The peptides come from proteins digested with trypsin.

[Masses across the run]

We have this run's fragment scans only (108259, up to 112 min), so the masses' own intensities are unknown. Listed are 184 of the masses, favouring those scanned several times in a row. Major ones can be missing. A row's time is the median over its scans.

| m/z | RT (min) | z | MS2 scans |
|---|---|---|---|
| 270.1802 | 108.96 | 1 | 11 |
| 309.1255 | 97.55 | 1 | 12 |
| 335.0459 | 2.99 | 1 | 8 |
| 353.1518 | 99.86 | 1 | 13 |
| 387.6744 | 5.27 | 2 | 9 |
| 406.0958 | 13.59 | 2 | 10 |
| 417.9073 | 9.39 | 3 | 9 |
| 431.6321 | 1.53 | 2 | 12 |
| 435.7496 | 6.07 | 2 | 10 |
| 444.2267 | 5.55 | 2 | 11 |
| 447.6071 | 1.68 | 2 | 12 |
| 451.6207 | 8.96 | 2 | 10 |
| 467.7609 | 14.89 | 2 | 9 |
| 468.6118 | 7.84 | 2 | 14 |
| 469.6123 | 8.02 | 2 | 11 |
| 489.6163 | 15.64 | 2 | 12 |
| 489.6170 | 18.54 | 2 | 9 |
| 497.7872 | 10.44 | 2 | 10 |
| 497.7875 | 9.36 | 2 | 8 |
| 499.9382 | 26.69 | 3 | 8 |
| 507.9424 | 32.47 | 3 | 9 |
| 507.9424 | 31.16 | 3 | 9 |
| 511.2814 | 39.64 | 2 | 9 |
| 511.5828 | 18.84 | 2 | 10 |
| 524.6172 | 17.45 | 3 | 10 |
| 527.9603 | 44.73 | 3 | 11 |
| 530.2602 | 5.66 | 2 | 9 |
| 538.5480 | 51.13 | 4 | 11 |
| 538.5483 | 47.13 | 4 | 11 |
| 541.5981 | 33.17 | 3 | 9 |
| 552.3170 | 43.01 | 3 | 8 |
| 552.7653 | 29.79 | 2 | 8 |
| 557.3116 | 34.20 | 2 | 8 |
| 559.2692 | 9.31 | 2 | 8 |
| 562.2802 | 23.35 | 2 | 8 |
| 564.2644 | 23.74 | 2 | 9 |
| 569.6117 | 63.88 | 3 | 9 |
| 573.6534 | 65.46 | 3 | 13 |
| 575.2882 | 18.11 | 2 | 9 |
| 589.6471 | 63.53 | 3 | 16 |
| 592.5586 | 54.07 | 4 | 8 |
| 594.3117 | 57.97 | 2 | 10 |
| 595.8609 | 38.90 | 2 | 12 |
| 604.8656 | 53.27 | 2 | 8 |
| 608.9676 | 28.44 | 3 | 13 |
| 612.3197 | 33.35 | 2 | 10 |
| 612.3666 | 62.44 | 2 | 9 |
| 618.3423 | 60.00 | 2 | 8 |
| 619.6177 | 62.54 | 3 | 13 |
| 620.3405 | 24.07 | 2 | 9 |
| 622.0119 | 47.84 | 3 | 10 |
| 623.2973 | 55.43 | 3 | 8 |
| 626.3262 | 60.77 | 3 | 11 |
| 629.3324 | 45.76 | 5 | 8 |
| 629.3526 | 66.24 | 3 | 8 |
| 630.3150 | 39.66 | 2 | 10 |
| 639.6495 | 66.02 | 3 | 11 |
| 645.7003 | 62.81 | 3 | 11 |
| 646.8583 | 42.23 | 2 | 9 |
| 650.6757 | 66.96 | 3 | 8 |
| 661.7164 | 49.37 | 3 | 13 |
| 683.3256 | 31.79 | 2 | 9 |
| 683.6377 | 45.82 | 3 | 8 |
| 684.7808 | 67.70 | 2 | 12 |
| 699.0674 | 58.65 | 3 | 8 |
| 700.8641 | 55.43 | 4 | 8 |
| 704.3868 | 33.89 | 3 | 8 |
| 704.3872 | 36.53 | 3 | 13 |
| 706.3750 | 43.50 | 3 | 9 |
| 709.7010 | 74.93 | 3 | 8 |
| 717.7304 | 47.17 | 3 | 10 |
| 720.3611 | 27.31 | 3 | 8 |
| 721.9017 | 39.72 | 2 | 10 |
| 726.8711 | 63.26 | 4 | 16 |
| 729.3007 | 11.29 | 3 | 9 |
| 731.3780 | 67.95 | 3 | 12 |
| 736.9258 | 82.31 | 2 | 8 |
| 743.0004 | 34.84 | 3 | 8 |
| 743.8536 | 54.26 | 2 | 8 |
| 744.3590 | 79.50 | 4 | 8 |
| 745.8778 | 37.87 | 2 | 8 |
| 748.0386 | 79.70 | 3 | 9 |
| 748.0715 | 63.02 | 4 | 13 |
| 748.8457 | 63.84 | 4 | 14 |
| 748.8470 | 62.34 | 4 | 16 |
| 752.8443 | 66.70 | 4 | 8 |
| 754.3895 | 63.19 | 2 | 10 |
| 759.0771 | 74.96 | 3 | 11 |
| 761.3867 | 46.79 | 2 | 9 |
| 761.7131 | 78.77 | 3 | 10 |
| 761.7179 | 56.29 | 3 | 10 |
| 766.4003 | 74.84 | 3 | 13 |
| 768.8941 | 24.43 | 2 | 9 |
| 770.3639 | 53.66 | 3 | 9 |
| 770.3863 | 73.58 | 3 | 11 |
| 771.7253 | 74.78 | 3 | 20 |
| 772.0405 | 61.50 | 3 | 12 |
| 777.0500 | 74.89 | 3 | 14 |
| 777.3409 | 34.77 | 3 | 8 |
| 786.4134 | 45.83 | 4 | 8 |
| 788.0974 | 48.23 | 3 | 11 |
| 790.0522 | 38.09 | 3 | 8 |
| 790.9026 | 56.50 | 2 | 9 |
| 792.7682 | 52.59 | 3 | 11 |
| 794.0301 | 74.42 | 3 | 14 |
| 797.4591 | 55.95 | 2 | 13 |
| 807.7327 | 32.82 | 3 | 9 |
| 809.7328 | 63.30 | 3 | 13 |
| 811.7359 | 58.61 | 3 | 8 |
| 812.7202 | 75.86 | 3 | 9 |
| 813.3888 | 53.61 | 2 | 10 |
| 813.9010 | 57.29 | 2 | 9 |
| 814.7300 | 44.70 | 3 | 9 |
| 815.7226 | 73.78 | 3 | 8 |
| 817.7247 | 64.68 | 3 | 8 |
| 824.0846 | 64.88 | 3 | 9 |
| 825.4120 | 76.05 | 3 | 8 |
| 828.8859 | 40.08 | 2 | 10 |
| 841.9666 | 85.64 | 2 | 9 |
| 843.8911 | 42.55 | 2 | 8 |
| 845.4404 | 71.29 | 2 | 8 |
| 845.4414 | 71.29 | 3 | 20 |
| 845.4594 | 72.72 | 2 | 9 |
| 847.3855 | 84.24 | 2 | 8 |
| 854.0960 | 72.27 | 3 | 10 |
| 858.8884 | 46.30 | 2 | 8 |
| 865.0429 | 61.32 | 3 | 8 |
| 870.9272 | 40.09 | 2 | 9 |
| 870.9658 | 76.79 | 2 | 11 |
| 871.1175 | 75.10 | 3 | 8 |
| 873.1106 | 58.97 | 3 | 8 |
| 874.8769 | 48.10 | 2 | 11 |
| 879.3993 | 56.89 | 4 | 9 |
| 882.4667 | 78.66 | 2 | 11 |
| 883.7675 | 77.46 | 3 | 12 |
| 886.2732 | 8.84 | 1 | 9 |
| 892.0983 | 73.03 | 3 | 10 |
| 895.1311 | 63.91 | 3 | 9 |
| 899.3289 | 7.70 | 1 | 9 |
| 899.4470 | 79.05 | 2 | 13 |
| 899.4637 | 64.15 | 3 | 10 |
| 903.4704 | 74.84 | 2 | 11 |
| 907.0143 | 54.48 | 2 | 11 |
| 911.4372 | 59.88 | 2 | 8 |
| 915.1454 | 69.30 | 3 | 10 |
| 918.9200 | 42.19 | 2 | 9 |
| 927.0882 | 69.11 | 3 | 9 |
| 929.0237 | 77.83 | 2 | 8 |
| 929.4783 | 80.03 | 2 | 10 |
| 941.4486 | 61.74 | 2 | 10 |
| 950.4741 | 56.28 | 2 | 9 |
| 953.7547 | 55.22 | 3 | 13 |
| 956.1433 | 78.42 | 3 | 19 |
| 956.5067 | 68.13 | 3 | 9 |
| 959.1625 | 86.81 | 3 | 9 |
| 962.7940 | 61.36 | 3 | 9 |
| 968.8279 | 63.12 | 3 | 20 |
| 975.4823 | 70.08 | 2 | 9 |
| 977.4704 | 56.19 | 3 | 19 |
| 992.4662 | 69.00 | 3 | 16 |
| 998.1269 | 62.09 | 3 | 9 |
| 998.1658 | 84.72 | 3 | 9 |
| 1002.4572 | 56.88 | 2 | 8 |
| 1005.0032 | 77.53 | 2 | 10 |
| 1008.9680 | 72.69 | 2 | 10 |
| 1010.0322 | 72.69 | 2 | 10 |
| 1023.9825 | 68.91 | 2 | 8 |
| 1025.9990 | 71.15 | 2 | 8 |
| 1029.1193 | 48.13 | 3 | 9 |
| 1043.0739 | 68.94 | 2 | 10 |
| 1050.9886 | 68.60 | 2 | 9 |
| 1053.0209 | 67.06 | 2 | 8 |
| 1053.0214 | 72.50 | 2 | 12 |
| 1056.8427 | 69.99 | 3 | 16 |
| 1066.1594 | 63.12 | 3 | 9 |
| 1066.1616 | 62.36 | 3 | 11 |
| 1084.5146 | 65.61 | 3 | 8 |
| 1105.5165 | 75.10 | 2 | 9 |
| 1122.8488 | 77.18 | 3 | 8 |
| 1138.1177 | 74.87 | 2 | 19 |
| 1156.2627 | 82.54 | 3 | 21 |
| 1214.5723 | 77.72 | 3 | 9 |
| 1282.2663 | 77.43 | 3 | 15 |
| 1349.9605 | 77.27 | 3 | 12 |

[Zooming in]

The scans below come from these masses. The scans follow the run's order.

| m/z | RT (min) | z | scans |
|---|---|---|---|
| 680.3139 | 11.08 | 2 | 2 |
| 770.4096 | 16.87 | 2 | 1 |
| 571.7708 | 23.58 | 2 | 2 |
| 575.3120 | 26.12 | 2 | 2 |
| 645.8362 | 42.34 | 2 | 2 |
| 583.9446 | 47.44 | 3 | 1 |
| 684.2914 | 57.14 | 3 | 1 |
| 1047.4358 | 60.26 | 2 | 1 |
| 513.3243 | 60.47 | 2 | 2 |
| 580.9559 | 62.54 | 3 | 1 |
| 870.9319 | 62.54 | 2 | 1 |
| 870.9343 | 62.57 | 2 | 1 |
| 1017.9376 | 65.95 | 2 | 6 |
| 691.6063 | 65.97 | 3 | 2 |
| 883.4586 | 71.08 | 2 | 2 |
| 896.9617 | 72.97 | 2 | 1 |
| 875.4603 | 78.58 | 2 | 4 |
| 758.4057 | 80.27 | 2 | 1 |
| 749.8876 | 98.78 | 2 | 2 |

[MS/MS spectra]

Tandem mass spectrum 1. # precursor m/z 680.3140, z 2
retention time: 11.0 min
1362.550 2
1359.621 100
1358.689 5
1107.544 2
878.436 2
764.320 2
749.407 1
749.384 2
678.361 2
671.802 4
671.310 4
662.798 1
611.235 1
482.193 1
Matches:
- HDQTEAMTLGTR (0.90)
Annotation: 482.193 [b4] | 611.235 [b5] | 671.310 [parent-H2O²⁺] | 671.802 [parent-NH3²⁺] | 678.361 [y6] | 749.407 [y7] | 878.436 [y8] | 1107.544 [y10] | 1359.621 [parent]

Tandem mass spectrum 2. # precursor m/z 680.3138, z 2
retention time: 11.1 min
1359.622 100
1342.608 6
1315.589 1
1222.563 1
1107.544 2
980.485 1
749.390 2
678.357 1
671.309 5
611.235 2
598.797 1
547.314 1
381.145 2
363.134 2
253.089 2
Same precursor as scan 1 and at about the same time. Shared peaks include scan 1's b5, y6, y7 and y10.
Matches:
- HDQTEAMTLGTR (0.99)
Annotation: 253.089 [b2] | 363.134 [b3-H2O] | 381.145 [b3] | 547.314 [y5] | 611.235 [b5] | 671.309 [parent-H2O²⁺] | 678.357 [y6] | 749.390 [y7] | 1107.544 [y10] | 1222.563 [y11] | 1359.622 [parent]

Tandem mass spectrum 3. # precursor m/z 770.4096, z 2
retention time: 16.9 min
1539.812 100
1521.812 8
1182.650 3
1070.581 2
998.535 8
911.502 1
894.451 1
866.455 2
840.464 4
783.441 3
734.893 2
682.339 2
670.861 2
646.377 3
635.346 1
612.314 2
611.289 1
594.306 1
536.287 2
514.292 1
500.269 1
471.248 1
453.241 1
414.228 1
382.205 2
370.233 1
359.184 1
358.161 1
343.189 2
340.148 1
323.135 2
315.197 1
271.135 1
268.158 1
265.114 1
Matches:
- AQASLASAGHSTAVLR (0.99)
Annotation: 271.135 [b3] | 453.241 [b5-H2O] | 471.248 [b5] | 635.346 [y13²⁺] | 646.377 [y6] | 670.861 [y14²⁺] | 682.339 [b8-H2O] | 734.893 [y15²⁺] | 783.441 [y7] | 840.464 [y8] | 894.451 [b10] | 911.502 [y9] | 998.535 [y10] | 1182.650 [y12] | 1539.812 [parent]

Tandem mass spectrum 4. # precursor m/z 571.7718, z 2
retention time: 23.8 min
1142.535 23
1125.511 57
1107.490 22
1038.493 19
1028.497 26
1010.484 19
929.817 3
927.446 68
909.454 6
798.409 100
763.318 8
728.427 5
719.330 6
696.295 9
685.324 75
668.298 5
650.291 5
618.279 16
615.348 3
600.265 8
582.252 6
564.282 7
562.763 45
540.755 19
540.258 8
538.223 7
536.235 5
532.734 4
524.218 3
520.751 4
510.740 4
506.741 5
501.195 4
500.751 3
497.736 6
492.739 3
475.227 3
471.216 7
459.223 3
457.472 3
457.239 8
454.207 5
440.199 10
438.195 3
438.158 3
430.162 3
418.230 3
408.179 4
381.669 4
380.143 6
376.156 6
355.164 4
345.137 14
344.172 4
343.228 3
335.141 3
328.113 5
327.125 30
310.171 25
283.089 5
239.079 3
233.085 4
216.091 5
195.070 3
Matches:
- NTELNNFYK (0.99)
Annotation: 310.171 [y2] | 327.125 [b3-H2O] | 328.113 [b3-NH3] | 345.137 [b3] | 376.156 [internal NNF] | 457.239 [y3] | 471.216 [internal ELNN] | 562.763 [parent-H2O²⁺] | 668.298 [b6-H2O] | 685.324 [y5] | 798.409 [y6] | 927.446 [y7] | 1010.484 [y8-H2O] | 1028.497 [y8] | 1142.535 [parent]

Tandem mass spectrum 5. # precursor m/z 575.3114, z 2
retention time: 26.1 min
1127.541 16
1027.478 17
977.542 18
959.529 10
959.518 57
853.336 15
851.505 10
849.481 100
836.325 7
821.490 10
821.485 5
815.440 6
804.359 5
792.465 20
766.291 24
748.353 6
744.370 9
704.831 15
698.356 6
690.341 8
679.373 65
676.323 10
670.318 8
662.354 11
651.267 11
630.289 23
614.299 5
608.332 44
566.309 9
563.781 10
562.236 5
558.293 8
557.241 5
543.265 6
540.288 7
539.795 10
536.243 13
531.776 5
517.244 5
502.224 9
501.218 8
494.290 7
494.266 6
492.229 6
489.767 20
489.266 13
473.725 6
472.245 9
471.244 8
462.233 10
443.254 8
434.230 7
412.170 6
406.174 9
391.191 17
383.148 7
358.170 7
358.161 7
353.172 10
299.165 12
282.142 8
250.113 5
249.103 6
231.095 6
Matches:
- ATQGLANYIAK (0.99)
Annotation: 358.170 [b4] | 462.233 [internal LANY] | 471.244 [b5] | 489.266 [y9²⁺] | 494.290 [y4] | 539.795 [y10²⁺] | 566.309 [parent-H2O²⁺] | 608.332 [y5] | 662.354 [y6-NH3] | 679.373 [y6] | 792.465 [y7] | 849.481 [y8] | 977.542 [y9]

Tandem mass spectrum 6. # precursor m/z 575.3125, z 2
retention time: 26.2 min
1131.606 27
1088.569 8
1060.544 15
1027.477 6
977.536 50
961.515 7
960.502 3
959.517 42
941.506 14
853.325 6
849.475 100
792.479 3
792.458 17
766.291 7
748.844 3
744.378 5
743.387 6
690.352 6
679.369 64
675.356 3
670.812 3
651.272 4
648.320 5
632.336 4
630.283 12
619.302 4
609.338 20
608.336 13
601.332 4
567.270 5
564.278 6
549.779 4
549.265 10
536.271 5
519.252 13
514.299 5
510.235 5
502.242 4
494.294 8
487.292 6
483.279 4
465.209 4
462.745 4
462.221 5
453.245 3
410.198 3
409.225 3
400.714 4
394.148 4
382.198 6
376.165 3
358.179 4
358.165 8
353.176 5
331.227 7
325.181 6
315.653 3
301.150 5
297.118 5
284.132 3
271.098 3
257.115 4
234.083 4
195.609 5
The same precursor as scan 5 and at about the same time. Recurring here: scan 5's b4, y4, y5, y6, y7, y8 and y9.
Matches:
- ATQGLANYIAK (0.99)
Annotation: 301.150 [b3] | 331.227 [y3] | 358.165 [b4] | 453.245 [b5-H2O] | 494.294 [y4] | 608.336 [y5] | 679.369 [y6] | 792.458 [y7] | 849.475 [y8] | 960.502 [y9-NH3] | 977.536 [y9]

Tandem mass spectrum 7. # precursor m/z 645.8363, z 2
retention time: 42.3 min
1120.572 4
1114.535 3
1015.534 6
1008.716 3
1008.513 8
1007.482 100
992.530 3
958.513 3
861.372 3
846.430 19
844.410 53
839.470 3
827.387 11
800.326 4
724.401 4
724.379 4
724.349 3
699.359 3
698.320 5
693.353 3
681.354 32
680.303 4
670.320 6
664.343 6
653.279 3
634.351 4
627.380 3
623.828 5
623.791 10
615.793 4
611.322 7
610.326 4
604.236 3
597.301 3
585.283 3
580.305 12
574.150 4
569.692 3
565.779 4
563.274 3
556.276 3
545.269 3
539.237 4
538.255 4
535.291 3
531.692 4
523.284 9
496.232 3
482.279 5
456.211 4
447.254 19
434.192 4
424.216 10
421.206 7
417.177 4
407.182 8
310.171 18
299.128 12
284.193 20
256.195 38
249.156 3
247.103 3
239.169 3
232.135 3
Matches:
- [+57.0215]-ILYYTGVNYK (0.85)
Annotation: 256.195 [a2] | 284.193 [b2] | 310.171 [y2] | 407.182 [y3-NH3] | 421.206 [internal YTGV] | 424.216 [y3] | 447.254 [b3] | 523.284 [y4] | 563.274 [y5-NH3] | 580.305 [y5] | 610.326 [b4] | 664.343 [y6-NH3] | 681.354 [y6] | 693.353 [b5-H2O] | 827.387 [y7-NH3] | 844.410 [y7] | 1007.482 [y8] | 1120.572 [y9]

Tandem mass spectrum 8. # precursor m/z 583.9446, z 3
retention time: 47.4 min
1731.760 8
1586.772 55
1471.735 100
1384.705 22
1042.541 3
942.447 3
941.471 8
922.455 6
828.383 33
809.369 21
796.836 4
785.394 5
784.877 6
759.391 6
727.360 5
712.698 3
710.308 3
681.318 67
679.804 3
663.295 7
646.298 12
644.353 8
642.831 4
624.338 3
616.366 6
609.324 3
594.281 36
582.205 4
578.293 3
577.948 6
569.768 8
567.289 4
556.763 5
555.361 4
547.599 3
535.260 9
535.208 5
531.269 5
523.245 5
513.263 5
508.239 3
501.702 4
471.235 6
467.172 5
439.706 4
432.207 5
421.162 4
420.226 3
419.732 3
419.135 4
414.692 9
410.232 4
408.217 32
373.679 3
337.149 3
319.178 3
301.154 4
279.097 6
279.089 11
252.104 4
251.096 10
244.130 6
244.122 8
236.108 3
Matches:
- YDSTDKVLFSADGFGK (0.99)
Annotation: 244.130 [internal DK] | 279.097 [b2] | 408.217 [y4] | 414.692 [y8²⁺] | 432.207 [internal STDK] | 467.172 [b4] | 471.235 [y9²⁺] | 523.245 [y5] | 535.260 [b9²⁺] | 569.768 [b10-H2O²⁺] | 577.948 [parent-H2O³⁺] | 582.205 [b5] | 594.281 [y6] | 663.295 [b12-NH3²⁺] | 681.318 [y7] | 710.308 [b6] | 727.360 [y14-H2O²⁺] | 784.877 [y15-H2O²⁺] | 809.369 [b7] | 828.383 [y8] | 922.455 [b8] | 941.471 [y9] | 1384.705 [y13] | 1471.735 [y14] | 1586.772 [y15]

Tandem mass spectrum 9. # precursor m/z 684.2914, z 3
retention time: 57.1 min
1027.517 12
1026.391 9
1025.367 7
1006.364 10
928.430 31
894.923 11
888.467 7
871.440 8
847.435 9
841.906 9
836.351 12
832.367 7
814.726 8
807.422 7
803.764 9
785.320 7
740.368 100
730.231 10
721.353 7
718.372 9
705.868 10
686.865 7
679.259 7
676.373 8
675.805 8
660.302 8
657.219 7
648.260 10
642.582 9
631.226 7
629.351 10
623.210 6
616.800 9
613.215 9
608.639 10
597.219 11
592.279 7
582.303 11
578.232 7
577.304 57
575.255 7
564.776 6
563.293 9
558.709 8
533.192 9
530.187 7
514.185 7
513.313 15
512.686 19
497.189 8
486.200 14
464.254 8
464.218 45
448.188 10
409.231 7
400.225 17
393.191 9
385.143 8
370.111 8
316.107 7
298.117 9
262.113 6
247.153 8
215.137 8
Matches:
- ANFEGEC[+57.0215]SEVGMYLAM[+15.9949]AR (0.90)
Annotation: 393.191 [y3] | 400.225 [y4-CH4SO] | 464.218 [y4] | 513.313 [y5-CH4SO] | 577.304 [y5] | 631.226 [b6-NH3] | 648.260 [b6] | 676.373 [y6-CH4SO] | 740.368 [y6] | 928.430 [y8] | 1006.364 [b9-H2O] | 1027.517 [y9]

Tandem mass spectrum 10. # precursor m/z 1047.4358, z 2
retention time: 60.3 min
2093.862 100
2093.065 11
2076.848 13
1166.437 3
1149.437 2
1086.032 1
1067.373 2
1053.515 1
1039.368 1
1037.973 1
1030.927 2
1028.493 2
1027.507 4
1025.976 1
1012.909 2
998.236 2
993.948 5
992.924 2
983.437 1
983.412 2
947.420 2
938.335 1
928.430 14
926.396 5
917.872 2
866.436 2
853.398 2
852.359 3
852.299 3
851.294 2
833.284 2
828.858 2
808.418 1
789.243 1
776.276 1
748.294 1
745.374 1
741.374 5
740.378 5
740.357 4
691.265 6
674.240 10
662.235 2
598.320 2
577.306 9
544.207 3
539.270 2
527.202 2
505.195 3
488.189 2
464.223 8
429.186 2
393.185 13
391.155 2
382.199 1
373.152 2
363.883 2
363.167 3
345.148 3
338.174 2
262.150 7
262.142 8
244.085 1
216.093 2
Relative to scan 9, the neutral mass is about 43.00 Da heavier. Recurring here: scan 9's y3, y4, y5, y6, y8 and y9. Moved by the same mass: scan 9's b6 to 691.265.
Matches:
- [+43.0058]-ANFEGEC[+57.0215]SEVGMYLAM[+15.9949]AR (0.80)
Annotation: 393.185 [y3] | 464.223 [y4] | 505.195 [b4] | 544.207 [b5-H2O] | 577.306 [y5] | 674.240 [b6-NH3] | 691.265 [b6] | 740.378 [y6] | 833.284 [b7-H2O] | 851.294 [b7] | 928.430 [y8] | 938.335 [b8] | 1027.507 [y9] | 1039.368 [a9] | 1067.373 [b9] | 1149.437 [b10-NH3] | 1166.437 [b10] | 2093.862 [parent]

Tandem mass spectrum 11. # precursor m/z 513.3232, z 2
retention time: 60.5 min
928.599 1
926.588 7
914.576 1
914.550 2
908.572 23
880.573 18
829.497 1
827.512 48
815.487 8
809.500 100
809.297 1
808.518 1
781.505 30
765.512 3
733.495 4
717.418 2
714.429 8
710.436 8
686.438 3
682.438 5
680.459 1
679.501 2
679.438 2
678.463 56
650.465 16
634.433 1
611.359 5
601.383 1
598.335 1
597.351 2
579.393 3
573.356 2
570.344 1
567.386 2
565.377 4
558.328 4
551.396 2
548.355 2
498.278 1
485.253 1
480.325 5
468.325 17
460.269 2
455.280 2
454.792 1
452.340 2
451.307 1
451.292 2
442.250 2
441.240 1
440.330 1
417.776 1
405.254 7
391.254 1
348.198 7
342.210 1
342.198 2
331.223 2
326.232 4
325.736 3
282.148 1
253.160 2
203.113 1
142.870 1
Matches:
- VVLRPLMVV (0.99)
Annotation: 331.223 [b6-NH3²⁺] | 348.198 [y3] | 405.254 [b7²⁺] | 440.330 [a4] | 454.792 [b8²⁺] | 455.280 [y8-NH3²⁺] | 468.325 [b4] | 480.325 [internal LRPL] | 548.355 [b5-NH3] | 558.328 [y5] | 565.377 [b5] | 650.465 [a6] | 678.463 [b6] | 714.429 [y6] | 781.505 [a7] | 809.500 [b7] | 827.512 [y7] | 880.573 [a8] | 908.572 [b8] | 926.588 [y8]

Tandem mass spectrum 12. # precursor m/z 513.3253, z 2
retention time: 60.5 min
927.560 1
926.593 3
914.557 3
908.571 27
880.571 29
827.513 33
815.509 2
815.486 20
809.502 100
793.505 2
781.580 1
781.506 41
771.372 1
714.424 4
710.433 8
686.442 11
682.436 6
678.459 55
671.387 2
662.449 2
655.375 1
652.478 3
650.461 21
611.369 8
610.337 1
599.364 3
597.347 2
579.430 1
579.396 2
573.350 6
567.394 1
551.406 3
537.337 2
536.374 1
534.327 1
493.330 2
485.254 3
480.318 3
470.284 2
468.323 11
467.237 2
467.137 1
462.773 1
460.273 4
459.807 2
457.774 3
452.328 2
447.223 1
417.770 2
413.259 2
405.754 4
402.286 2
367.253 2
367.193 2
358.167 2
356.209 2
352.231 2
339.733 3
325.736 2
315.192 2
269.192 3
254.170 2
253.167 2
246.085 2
The same precursor as scan 11 and at about the same time. The peaks in common include scan 11's b4, b6, b7, b8, y6, y7 and y8.
Matches:
- VVLRPLMVV (0.99)
Annotation: 339.733 [b6²⁺] | 405.754 [y7-NH3²⁺] | 468.323 [b4] | 678.459 [b6] | 714.424 [y6] | 781.506 [a7] | 809.502 [b7] | 827.513 [y7] | 880.571 [a8] | 908.571 [b8] | 926.593 [y8]

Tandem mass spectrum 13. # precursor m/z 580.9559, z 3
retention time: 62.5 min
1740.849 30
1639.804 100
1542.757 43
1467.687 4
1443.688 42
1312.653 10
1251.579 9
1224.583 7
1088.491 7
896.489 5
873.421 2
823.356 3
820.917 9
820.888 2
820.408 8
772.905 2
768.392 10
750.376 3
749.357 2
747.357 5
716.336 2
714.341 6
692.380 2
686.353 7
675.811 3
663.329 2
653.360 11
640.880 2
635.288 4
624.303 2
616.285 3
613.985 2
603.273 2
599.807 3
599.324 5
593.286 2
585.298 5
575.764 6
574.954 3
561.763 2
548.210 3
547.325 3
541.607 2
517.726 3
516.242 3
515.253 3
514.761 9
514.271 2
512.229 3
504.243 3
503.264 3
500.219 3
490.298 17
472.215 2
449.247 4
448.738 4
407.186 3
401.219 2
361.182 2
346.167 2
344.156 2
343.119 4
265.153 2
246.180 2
Matches:
- TPVMDGLMKDYPFVK (0.99)
Annotation: 246.180 [y2] | 407.186 [internal KDY] | 448.738 [y7²⁺] | 490.298 [y4] | 504.243 [internal KDYP] | 514.271 [y8²⁺] | 574.954 [parent-H2O³⁺] | 599.324 [y10²⁺] | 653.360 [y5] | 686.353 [a7] | 714.341 [b7] | 750.376 [y6-H2O] | 768.392 [y6] | 820.408 [y14²⁺] | 896.489 [y7] | 1088.491 [b10] | 1251.579 [b11] | 1312.653 [y11] | 1443.688 [y12] | 1542.757 [y13] | 1639.804 [y14] | 1740.849 [parent]

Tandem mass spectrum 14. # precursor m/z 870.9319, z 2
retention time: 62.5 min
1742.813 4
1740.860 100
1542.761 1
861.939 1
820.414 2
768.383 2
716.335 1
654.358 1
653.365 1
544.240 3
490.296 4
Same neutral mass as scan 13, in a different charge state and at about the same time. Shared peaks include scan 13's y4, y5, y6, y13 and y14²⁺.
Matches:
- TPVMDGLMKDYPFVK (0.90)
Annotation: 490.296 [y4] | 544.240 [b5] | 653.365 [y5] | 768.383 [y6] | 820.414 [y14²⁺] | 861.939 [parent-H2O²⁺] | 1542.761 [y13] | 1740.860 [parent]

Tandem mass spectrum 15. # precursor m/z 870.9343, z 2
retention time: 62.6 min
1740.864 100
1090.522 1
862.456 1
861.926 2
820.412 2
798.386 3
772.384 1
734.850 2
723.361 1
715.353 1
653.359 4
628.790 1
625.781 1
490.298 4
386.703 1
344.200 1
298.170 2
The same precursor as scan 14 and at about the same time. Shared peaks include that scan's y4, y5 and y14²⁺.
Matches:
- TPVMDGLMKDYPFVK (0.60)
Annotation: 490.298 [y4] | 653.359 [y5] | 820.412 [y14²⁺] | 861.926 [parent-H2O²⁺] | 1740.864 [parent]

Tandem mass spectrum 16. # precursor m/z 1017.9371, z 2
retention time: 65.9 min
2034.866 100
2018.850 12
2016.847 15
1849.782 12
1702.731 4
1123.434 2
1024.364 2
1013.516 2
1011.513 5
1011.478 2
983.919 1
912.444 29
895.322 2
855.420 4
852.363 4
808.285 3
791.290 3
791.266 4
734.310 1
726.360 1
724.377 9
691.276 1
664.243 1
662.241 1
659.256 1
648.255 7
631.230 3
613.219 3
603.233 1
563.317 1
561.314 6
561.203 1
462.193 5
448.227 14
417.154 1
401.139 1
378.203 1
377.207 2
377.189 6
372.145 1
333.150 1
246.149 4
Compared with scan 9, the neutral mass is about 15.99 Da lighter. The peaks in common include that scan's b6. Moved by the same mass: that scan's y3 to 377.189, y4 to 448.227, y5 to 561.314, y6 to 724.377, y8 to 912.444.
Matches:
- ANFEGEC[+57.0215]SEVGMYLAMAR (0.99)
Annotation: 333.150 [b3] | 377.189 [y3] | 448.227 [y4] | 462.193 [b4] | 561.314 [y5] | 631.230 [b6-NH3] | 648.255 [b6] | 724.377 [y6] | 791.266 [b7-NH3] | 808.285 [b7] | 855.420 [y7] | 895.322 [b8] | 912.444 [y8] | 1011.513 [y9] | 1024.364 [b9] | 1123.434 [b10] | 1702.731 [y15] | 1849.782 [y16] | 2034.866 [parent]

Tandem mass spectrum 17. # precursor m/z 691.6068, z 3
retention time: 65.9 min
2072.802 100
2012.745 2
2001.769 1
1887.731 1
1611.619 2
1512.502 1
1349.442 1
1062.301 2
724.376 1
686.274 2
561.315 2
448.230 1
Matches:
- ANFEGEC[+57.0215]SEVGMYLAMAR with a calcium ion in place of two protons (+37.947 Da); the site is not settled (0.40)
Annotation: 448.230 [y4] | 561.315 [y5] | 724.376 [y6] | 1062.301 [b9] | 1349.442 [b12] | 1512.502 [b13] | 1611.619 [y14] | 1887.731 [y16] | 2001.769 [y17] | 2072.802 [parent]

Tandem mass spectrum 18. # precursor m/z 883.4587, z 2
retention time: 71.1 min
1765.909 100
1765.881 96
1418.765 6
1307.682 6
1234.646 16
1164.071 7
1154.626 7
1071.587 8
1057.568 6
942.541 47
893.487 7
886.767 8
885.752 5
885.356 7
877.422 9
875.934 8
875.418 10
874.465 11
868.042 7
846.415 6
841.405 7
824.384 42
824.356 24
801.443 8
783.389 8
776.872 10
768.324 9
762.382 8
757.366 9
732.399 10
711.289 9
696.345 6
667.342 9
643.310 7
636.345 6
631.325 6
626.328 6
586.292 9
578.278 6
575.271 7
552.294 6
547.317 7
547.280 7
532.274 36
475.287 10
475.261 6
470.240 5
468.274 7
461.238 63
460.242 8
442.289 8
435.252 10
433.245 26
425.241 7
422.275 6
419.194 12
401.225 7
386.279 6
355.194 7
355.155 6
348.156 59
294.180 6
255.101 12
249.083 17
Matches:
- TM[+15.9949]VIAYEPIWAIGTGK (0.90)
Annotation: 348.156 [b3] | 433.245 [a4] | 461.238 [b4] | 475.287 [y5] | 532.274 [b5] | 732.399 [y7] | 824.384 [b7] | 874.465 [parent-H2O²⁺] | 942.541 [y9] | 1071.587 [y10] | 1234.646 [y11] | 1418.765 [y13] | 1765.909 [parent]

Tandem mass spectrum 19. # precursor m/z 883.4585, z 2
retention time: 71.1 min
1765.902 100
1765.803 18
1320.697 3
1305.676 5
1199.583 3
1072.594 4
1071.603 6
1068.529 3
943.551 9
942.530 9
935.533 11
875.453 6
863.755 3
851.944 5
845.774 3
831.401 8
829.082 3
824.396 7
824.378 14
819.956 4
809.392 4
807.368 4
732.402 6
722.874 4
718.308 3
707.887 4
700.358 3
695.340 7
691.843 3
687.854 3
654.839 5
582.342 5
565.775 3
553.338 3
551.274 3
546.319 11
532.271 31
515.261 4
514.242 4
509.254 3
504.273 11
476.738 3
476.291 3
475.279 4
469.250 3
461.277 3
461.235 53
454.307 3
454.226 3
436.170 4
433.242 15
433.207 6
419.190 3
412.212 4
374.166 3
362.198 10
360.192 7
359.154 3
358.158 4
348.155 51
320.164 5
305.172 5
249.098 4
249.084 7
Same precursor as scan 18 and at about the same time. The peaks in common include scan 18's b3, b4, b5, b7, y5, y7, y9 and y10.
Matches:
- TM[+15.9949]VIAYEPIWAIGTGK (0.99)
Annotation: 249.084 [b2] | 320.164 [a3] | 348.155 [b3] | 360.192 [internal M[+15.9949]VI] | 362.198 [y4] | 433.242 [a4] | 461.235 [b4] | 475.279 [y5] | 532.271 [b5] | 546.319 [y6] | 695.340 [b6] | 732.402 [y7] | 824.378 [b7] | 942.530 [y9] | 1071.603 [y10] | 1305.676 [y12] | 1765.902 [parent]

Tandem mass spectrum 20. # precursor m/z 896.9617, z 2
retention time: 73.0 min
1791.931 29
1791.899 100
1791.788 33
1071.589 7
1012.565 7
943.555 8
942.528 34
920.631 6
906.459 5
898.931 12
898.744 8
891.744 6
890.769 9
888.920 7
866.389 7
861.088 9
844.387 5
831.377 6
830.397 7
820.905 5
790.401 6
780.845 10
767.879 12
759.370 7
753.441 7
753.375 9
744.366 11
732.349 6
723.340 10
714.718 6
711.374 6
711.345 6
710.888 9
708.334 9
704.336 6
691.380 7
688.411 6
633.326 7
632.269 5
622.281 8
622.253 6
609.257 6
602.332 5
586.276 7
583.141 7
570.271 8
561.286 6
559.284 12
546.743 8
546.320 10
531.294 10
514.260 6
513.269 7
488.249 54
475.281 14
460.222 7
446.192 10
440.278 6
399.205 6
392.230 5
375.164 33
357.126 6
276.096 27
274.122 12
Compared with scan 18, this peptide measures about 27.01 Da heavier. The peaks in common include scan 18's y5, y9 and y10. Shifted by that mass: that scan's b3 to 375.164, b4 to 488.249, b5 to 559.284.
Matches:
- [+43.0058]-TMVIAYEPIWAIGTGK (0.90)
Annotation: 276.096 [b2] | 375.164 [b3] | 475.281 [y5] | 488.249 [b4] | 546.320 [y6] | 559.284 [b5] | 704.336 [b6-H2O] | 942.528 [y9] | 1071.589 [y10]

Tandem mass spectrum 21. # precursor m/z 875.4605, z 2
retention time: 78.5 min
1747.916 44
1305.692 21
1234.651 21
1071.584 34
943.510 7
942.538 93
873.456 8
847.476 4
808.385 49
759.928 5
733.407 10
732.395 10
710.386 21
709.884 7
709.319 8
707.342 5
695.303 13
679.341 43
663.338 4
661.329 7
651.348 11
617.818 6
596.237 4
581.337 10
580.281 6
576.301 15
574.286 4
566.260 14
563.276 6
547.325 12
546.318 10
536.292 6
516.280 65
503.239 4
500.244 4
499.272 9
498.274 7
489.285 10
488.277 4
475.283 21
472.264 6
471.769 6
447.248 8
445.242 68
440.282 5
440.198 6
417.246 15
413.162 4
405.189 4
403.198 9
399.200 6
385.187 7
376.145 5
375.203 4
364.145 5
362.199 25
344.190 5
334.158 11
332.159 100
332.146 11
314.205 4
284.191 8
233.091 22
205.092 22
Compared with scan 19, the neutral mass is about 16.00 Da lighter. Shared peaks include scan 19's y4, y5, y6, y7, y9, y10 and y12. Shifted by that mass: that scan's b2 to 233.091, b3 to 332.159, b4 to 445.242, b5 to 516.280, b6 to 679.341.
Matches:
- TMVIAYEPIWAIGTGK (0.99)
Annotation: 233.091 [b2] | 332.159 [b3] | 344.190 [y4-H2O] | 362.199 [y4] | 364.145 [internal AYE] | 417.246 [a4] | 445.242 [b4] | 471.769 [y9²⁺] | 475.283 [y5] | 498.274 [b5-H2O] | 516.280 [b5] | 536.292 [y10²⁺] | 546.318 [y6] | 581.337 [internal PIWAI] | 617.818 [y11²⁺] | 651.348 [a6] | 661.329 [b6-H2O] | 679.341 [b6] | 709.884 [y13²⁺] | 732.395 [y7] | 808.385 [b7] | 942.538 [y9] | 1071.584 [y10] | 1234.651 [y11] | 1305.692 [y12]

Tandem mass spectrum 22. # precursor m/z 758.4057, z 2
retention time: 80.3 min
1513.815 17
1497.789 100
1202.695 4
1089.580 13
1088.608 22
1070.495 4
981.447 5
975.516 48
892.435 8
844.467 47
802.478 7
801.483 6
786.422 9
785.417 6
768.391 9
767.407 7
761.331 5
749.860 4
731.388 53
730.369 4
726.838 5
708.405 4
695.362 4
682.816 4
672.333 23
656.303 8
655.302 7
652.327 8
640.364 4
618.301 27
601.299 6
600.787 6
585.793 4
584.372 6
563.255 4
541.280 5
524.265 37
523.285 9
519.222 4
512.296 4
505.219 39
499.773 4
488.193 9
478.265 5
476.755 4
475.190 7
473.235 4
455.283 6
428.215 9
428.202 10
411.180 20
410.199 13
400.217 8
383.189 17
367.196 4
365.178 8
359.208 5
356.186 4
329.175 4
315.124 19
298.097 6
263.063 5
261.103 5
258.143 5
Matches:
- QADIIMILINDEK (0.99)
Annotation: 258.143 [y2-H2O] | 298.097 [b3-NH3] | 315.124 [b3] | 400.217 [a4] | 410.199 [b4-H2O] | 411.180 [b4-NH3] | 428.215 [b4] | 488.193 [y4-NH3] | 505.219 [y4] | 523.285 [b5-H2O] | 524.265 [b5-NH3] | 618.301 [y5] | 655.302 [b6-NH3] | 672.333 [b6] | 731.388 [y6] | 767.407 [b7-H2O] | 768.391 [b7-NH3] | 785.417 [b7] | 844.467 [y7] | 975.516 [y8] | 1088.608 [y9]

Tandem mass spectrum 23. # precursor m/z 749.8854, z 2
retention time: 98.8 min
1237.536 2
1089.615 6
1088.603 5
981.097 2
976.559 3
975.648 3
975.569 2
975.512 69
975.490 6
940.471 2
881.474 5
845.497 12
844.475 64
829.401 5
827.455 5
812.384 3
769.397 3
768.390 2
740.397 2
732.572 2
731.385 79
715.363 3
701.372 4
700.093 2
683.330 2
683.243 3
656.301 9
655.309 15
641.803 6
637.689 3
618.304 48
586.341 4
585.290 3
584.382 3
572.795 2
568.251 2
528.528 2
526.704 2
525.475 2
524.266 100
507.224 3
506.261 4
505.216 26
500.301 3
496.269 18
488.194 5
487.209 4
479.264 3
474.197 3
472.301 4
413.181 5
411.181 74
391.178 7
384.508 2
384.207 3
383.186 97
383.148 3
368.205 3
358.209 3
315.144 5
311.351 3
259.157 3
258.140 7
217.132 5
Relative to scan 22, the neutral mass is about 17.04 Da lighter. Recurring here: that scan's y4, y5, y6, y7, y8 and y9. Shifted by that mass: that scan's b4 to 411.181, b7 to 768.390.
Matches:
- [-17.0265]-QADIIMILINDEK (0.99)
Annotation: 258.140 [y2-H2O] | 383.186 [a4] | 391.178 [y3] | 411.181 [b4] | 487.209 [y4-H2O] | 488.194 [y4-NH3] | 505.216 [y4] | 506.261 [b5-H2O] | 524.266 [b5] | 618.304 [y5] | 655.309 [b6] | 731.385 [y6] | 740.397 [a7] | 768.390 [b7] | 827.455 [y7-NH3] | 844.475 [y7] | 881.474 [b8] | 975.512 [y8] | 976.559 [b9-H2O] | 1088.603 [y9] | 1089.615 [y9+i]

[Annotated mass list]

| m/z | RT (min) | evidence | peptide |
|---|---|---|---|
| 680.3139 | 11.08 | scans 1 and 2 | HDQTEAMTLGTR |
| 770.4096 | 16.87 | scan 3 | AQASLASAGHSTAVLR |
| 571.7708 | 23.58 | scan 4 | NTELNNFYK |
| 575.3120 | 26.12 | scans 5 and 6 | ATQGLANYIAK |
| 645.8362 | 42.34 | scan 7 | [+57.0215]-ILYYTGVNYK |
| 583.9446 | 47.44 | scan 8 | YDSTDKVLFSADGFGK |
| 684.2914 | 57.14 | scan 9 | ANFEGEC[+57.0215]SEVGMYLAM[+15.9949]AR |
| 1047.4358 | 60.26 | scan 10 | [+43.0058]-ANFEGEC[+57.0215]SEVGMYLAM[+15.9949]AR (uncertain) |
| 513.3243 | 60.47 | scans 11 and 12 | VVLRPLMVV |
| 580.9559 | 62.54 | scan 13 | TPVMDGLMKDYPFVK |
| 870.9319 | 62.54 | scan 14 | TPVMDGLMKDYPFVK |
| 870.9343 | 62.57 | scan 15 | TPVMDGLMKDYPFVK (uncertain) |
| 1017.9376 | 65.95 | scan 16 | ANFEGEC[+57.0215]SEVGMYLAMAR |
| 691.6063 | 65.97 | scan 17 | ANFEGEC[+57.0215]SEVGMYLAMAR with a calcium ion in place of two protons (+37.947 Da) (unlocalised) (only a guess) |
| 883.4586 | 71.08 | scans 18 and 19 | TM[+15.9949]VIAYEPIWAIGTGK |
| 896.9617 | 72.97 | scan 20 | [+43.0058]-TMVIAYEPIWAIGTGK |
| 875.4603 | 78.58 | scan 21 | TMVIAYEPIWAIGTGK |
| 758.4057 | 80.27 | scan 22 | QADIIMILINDEK |
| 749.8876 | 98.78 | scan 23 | [-17.0265]-QADIIMILINDEK |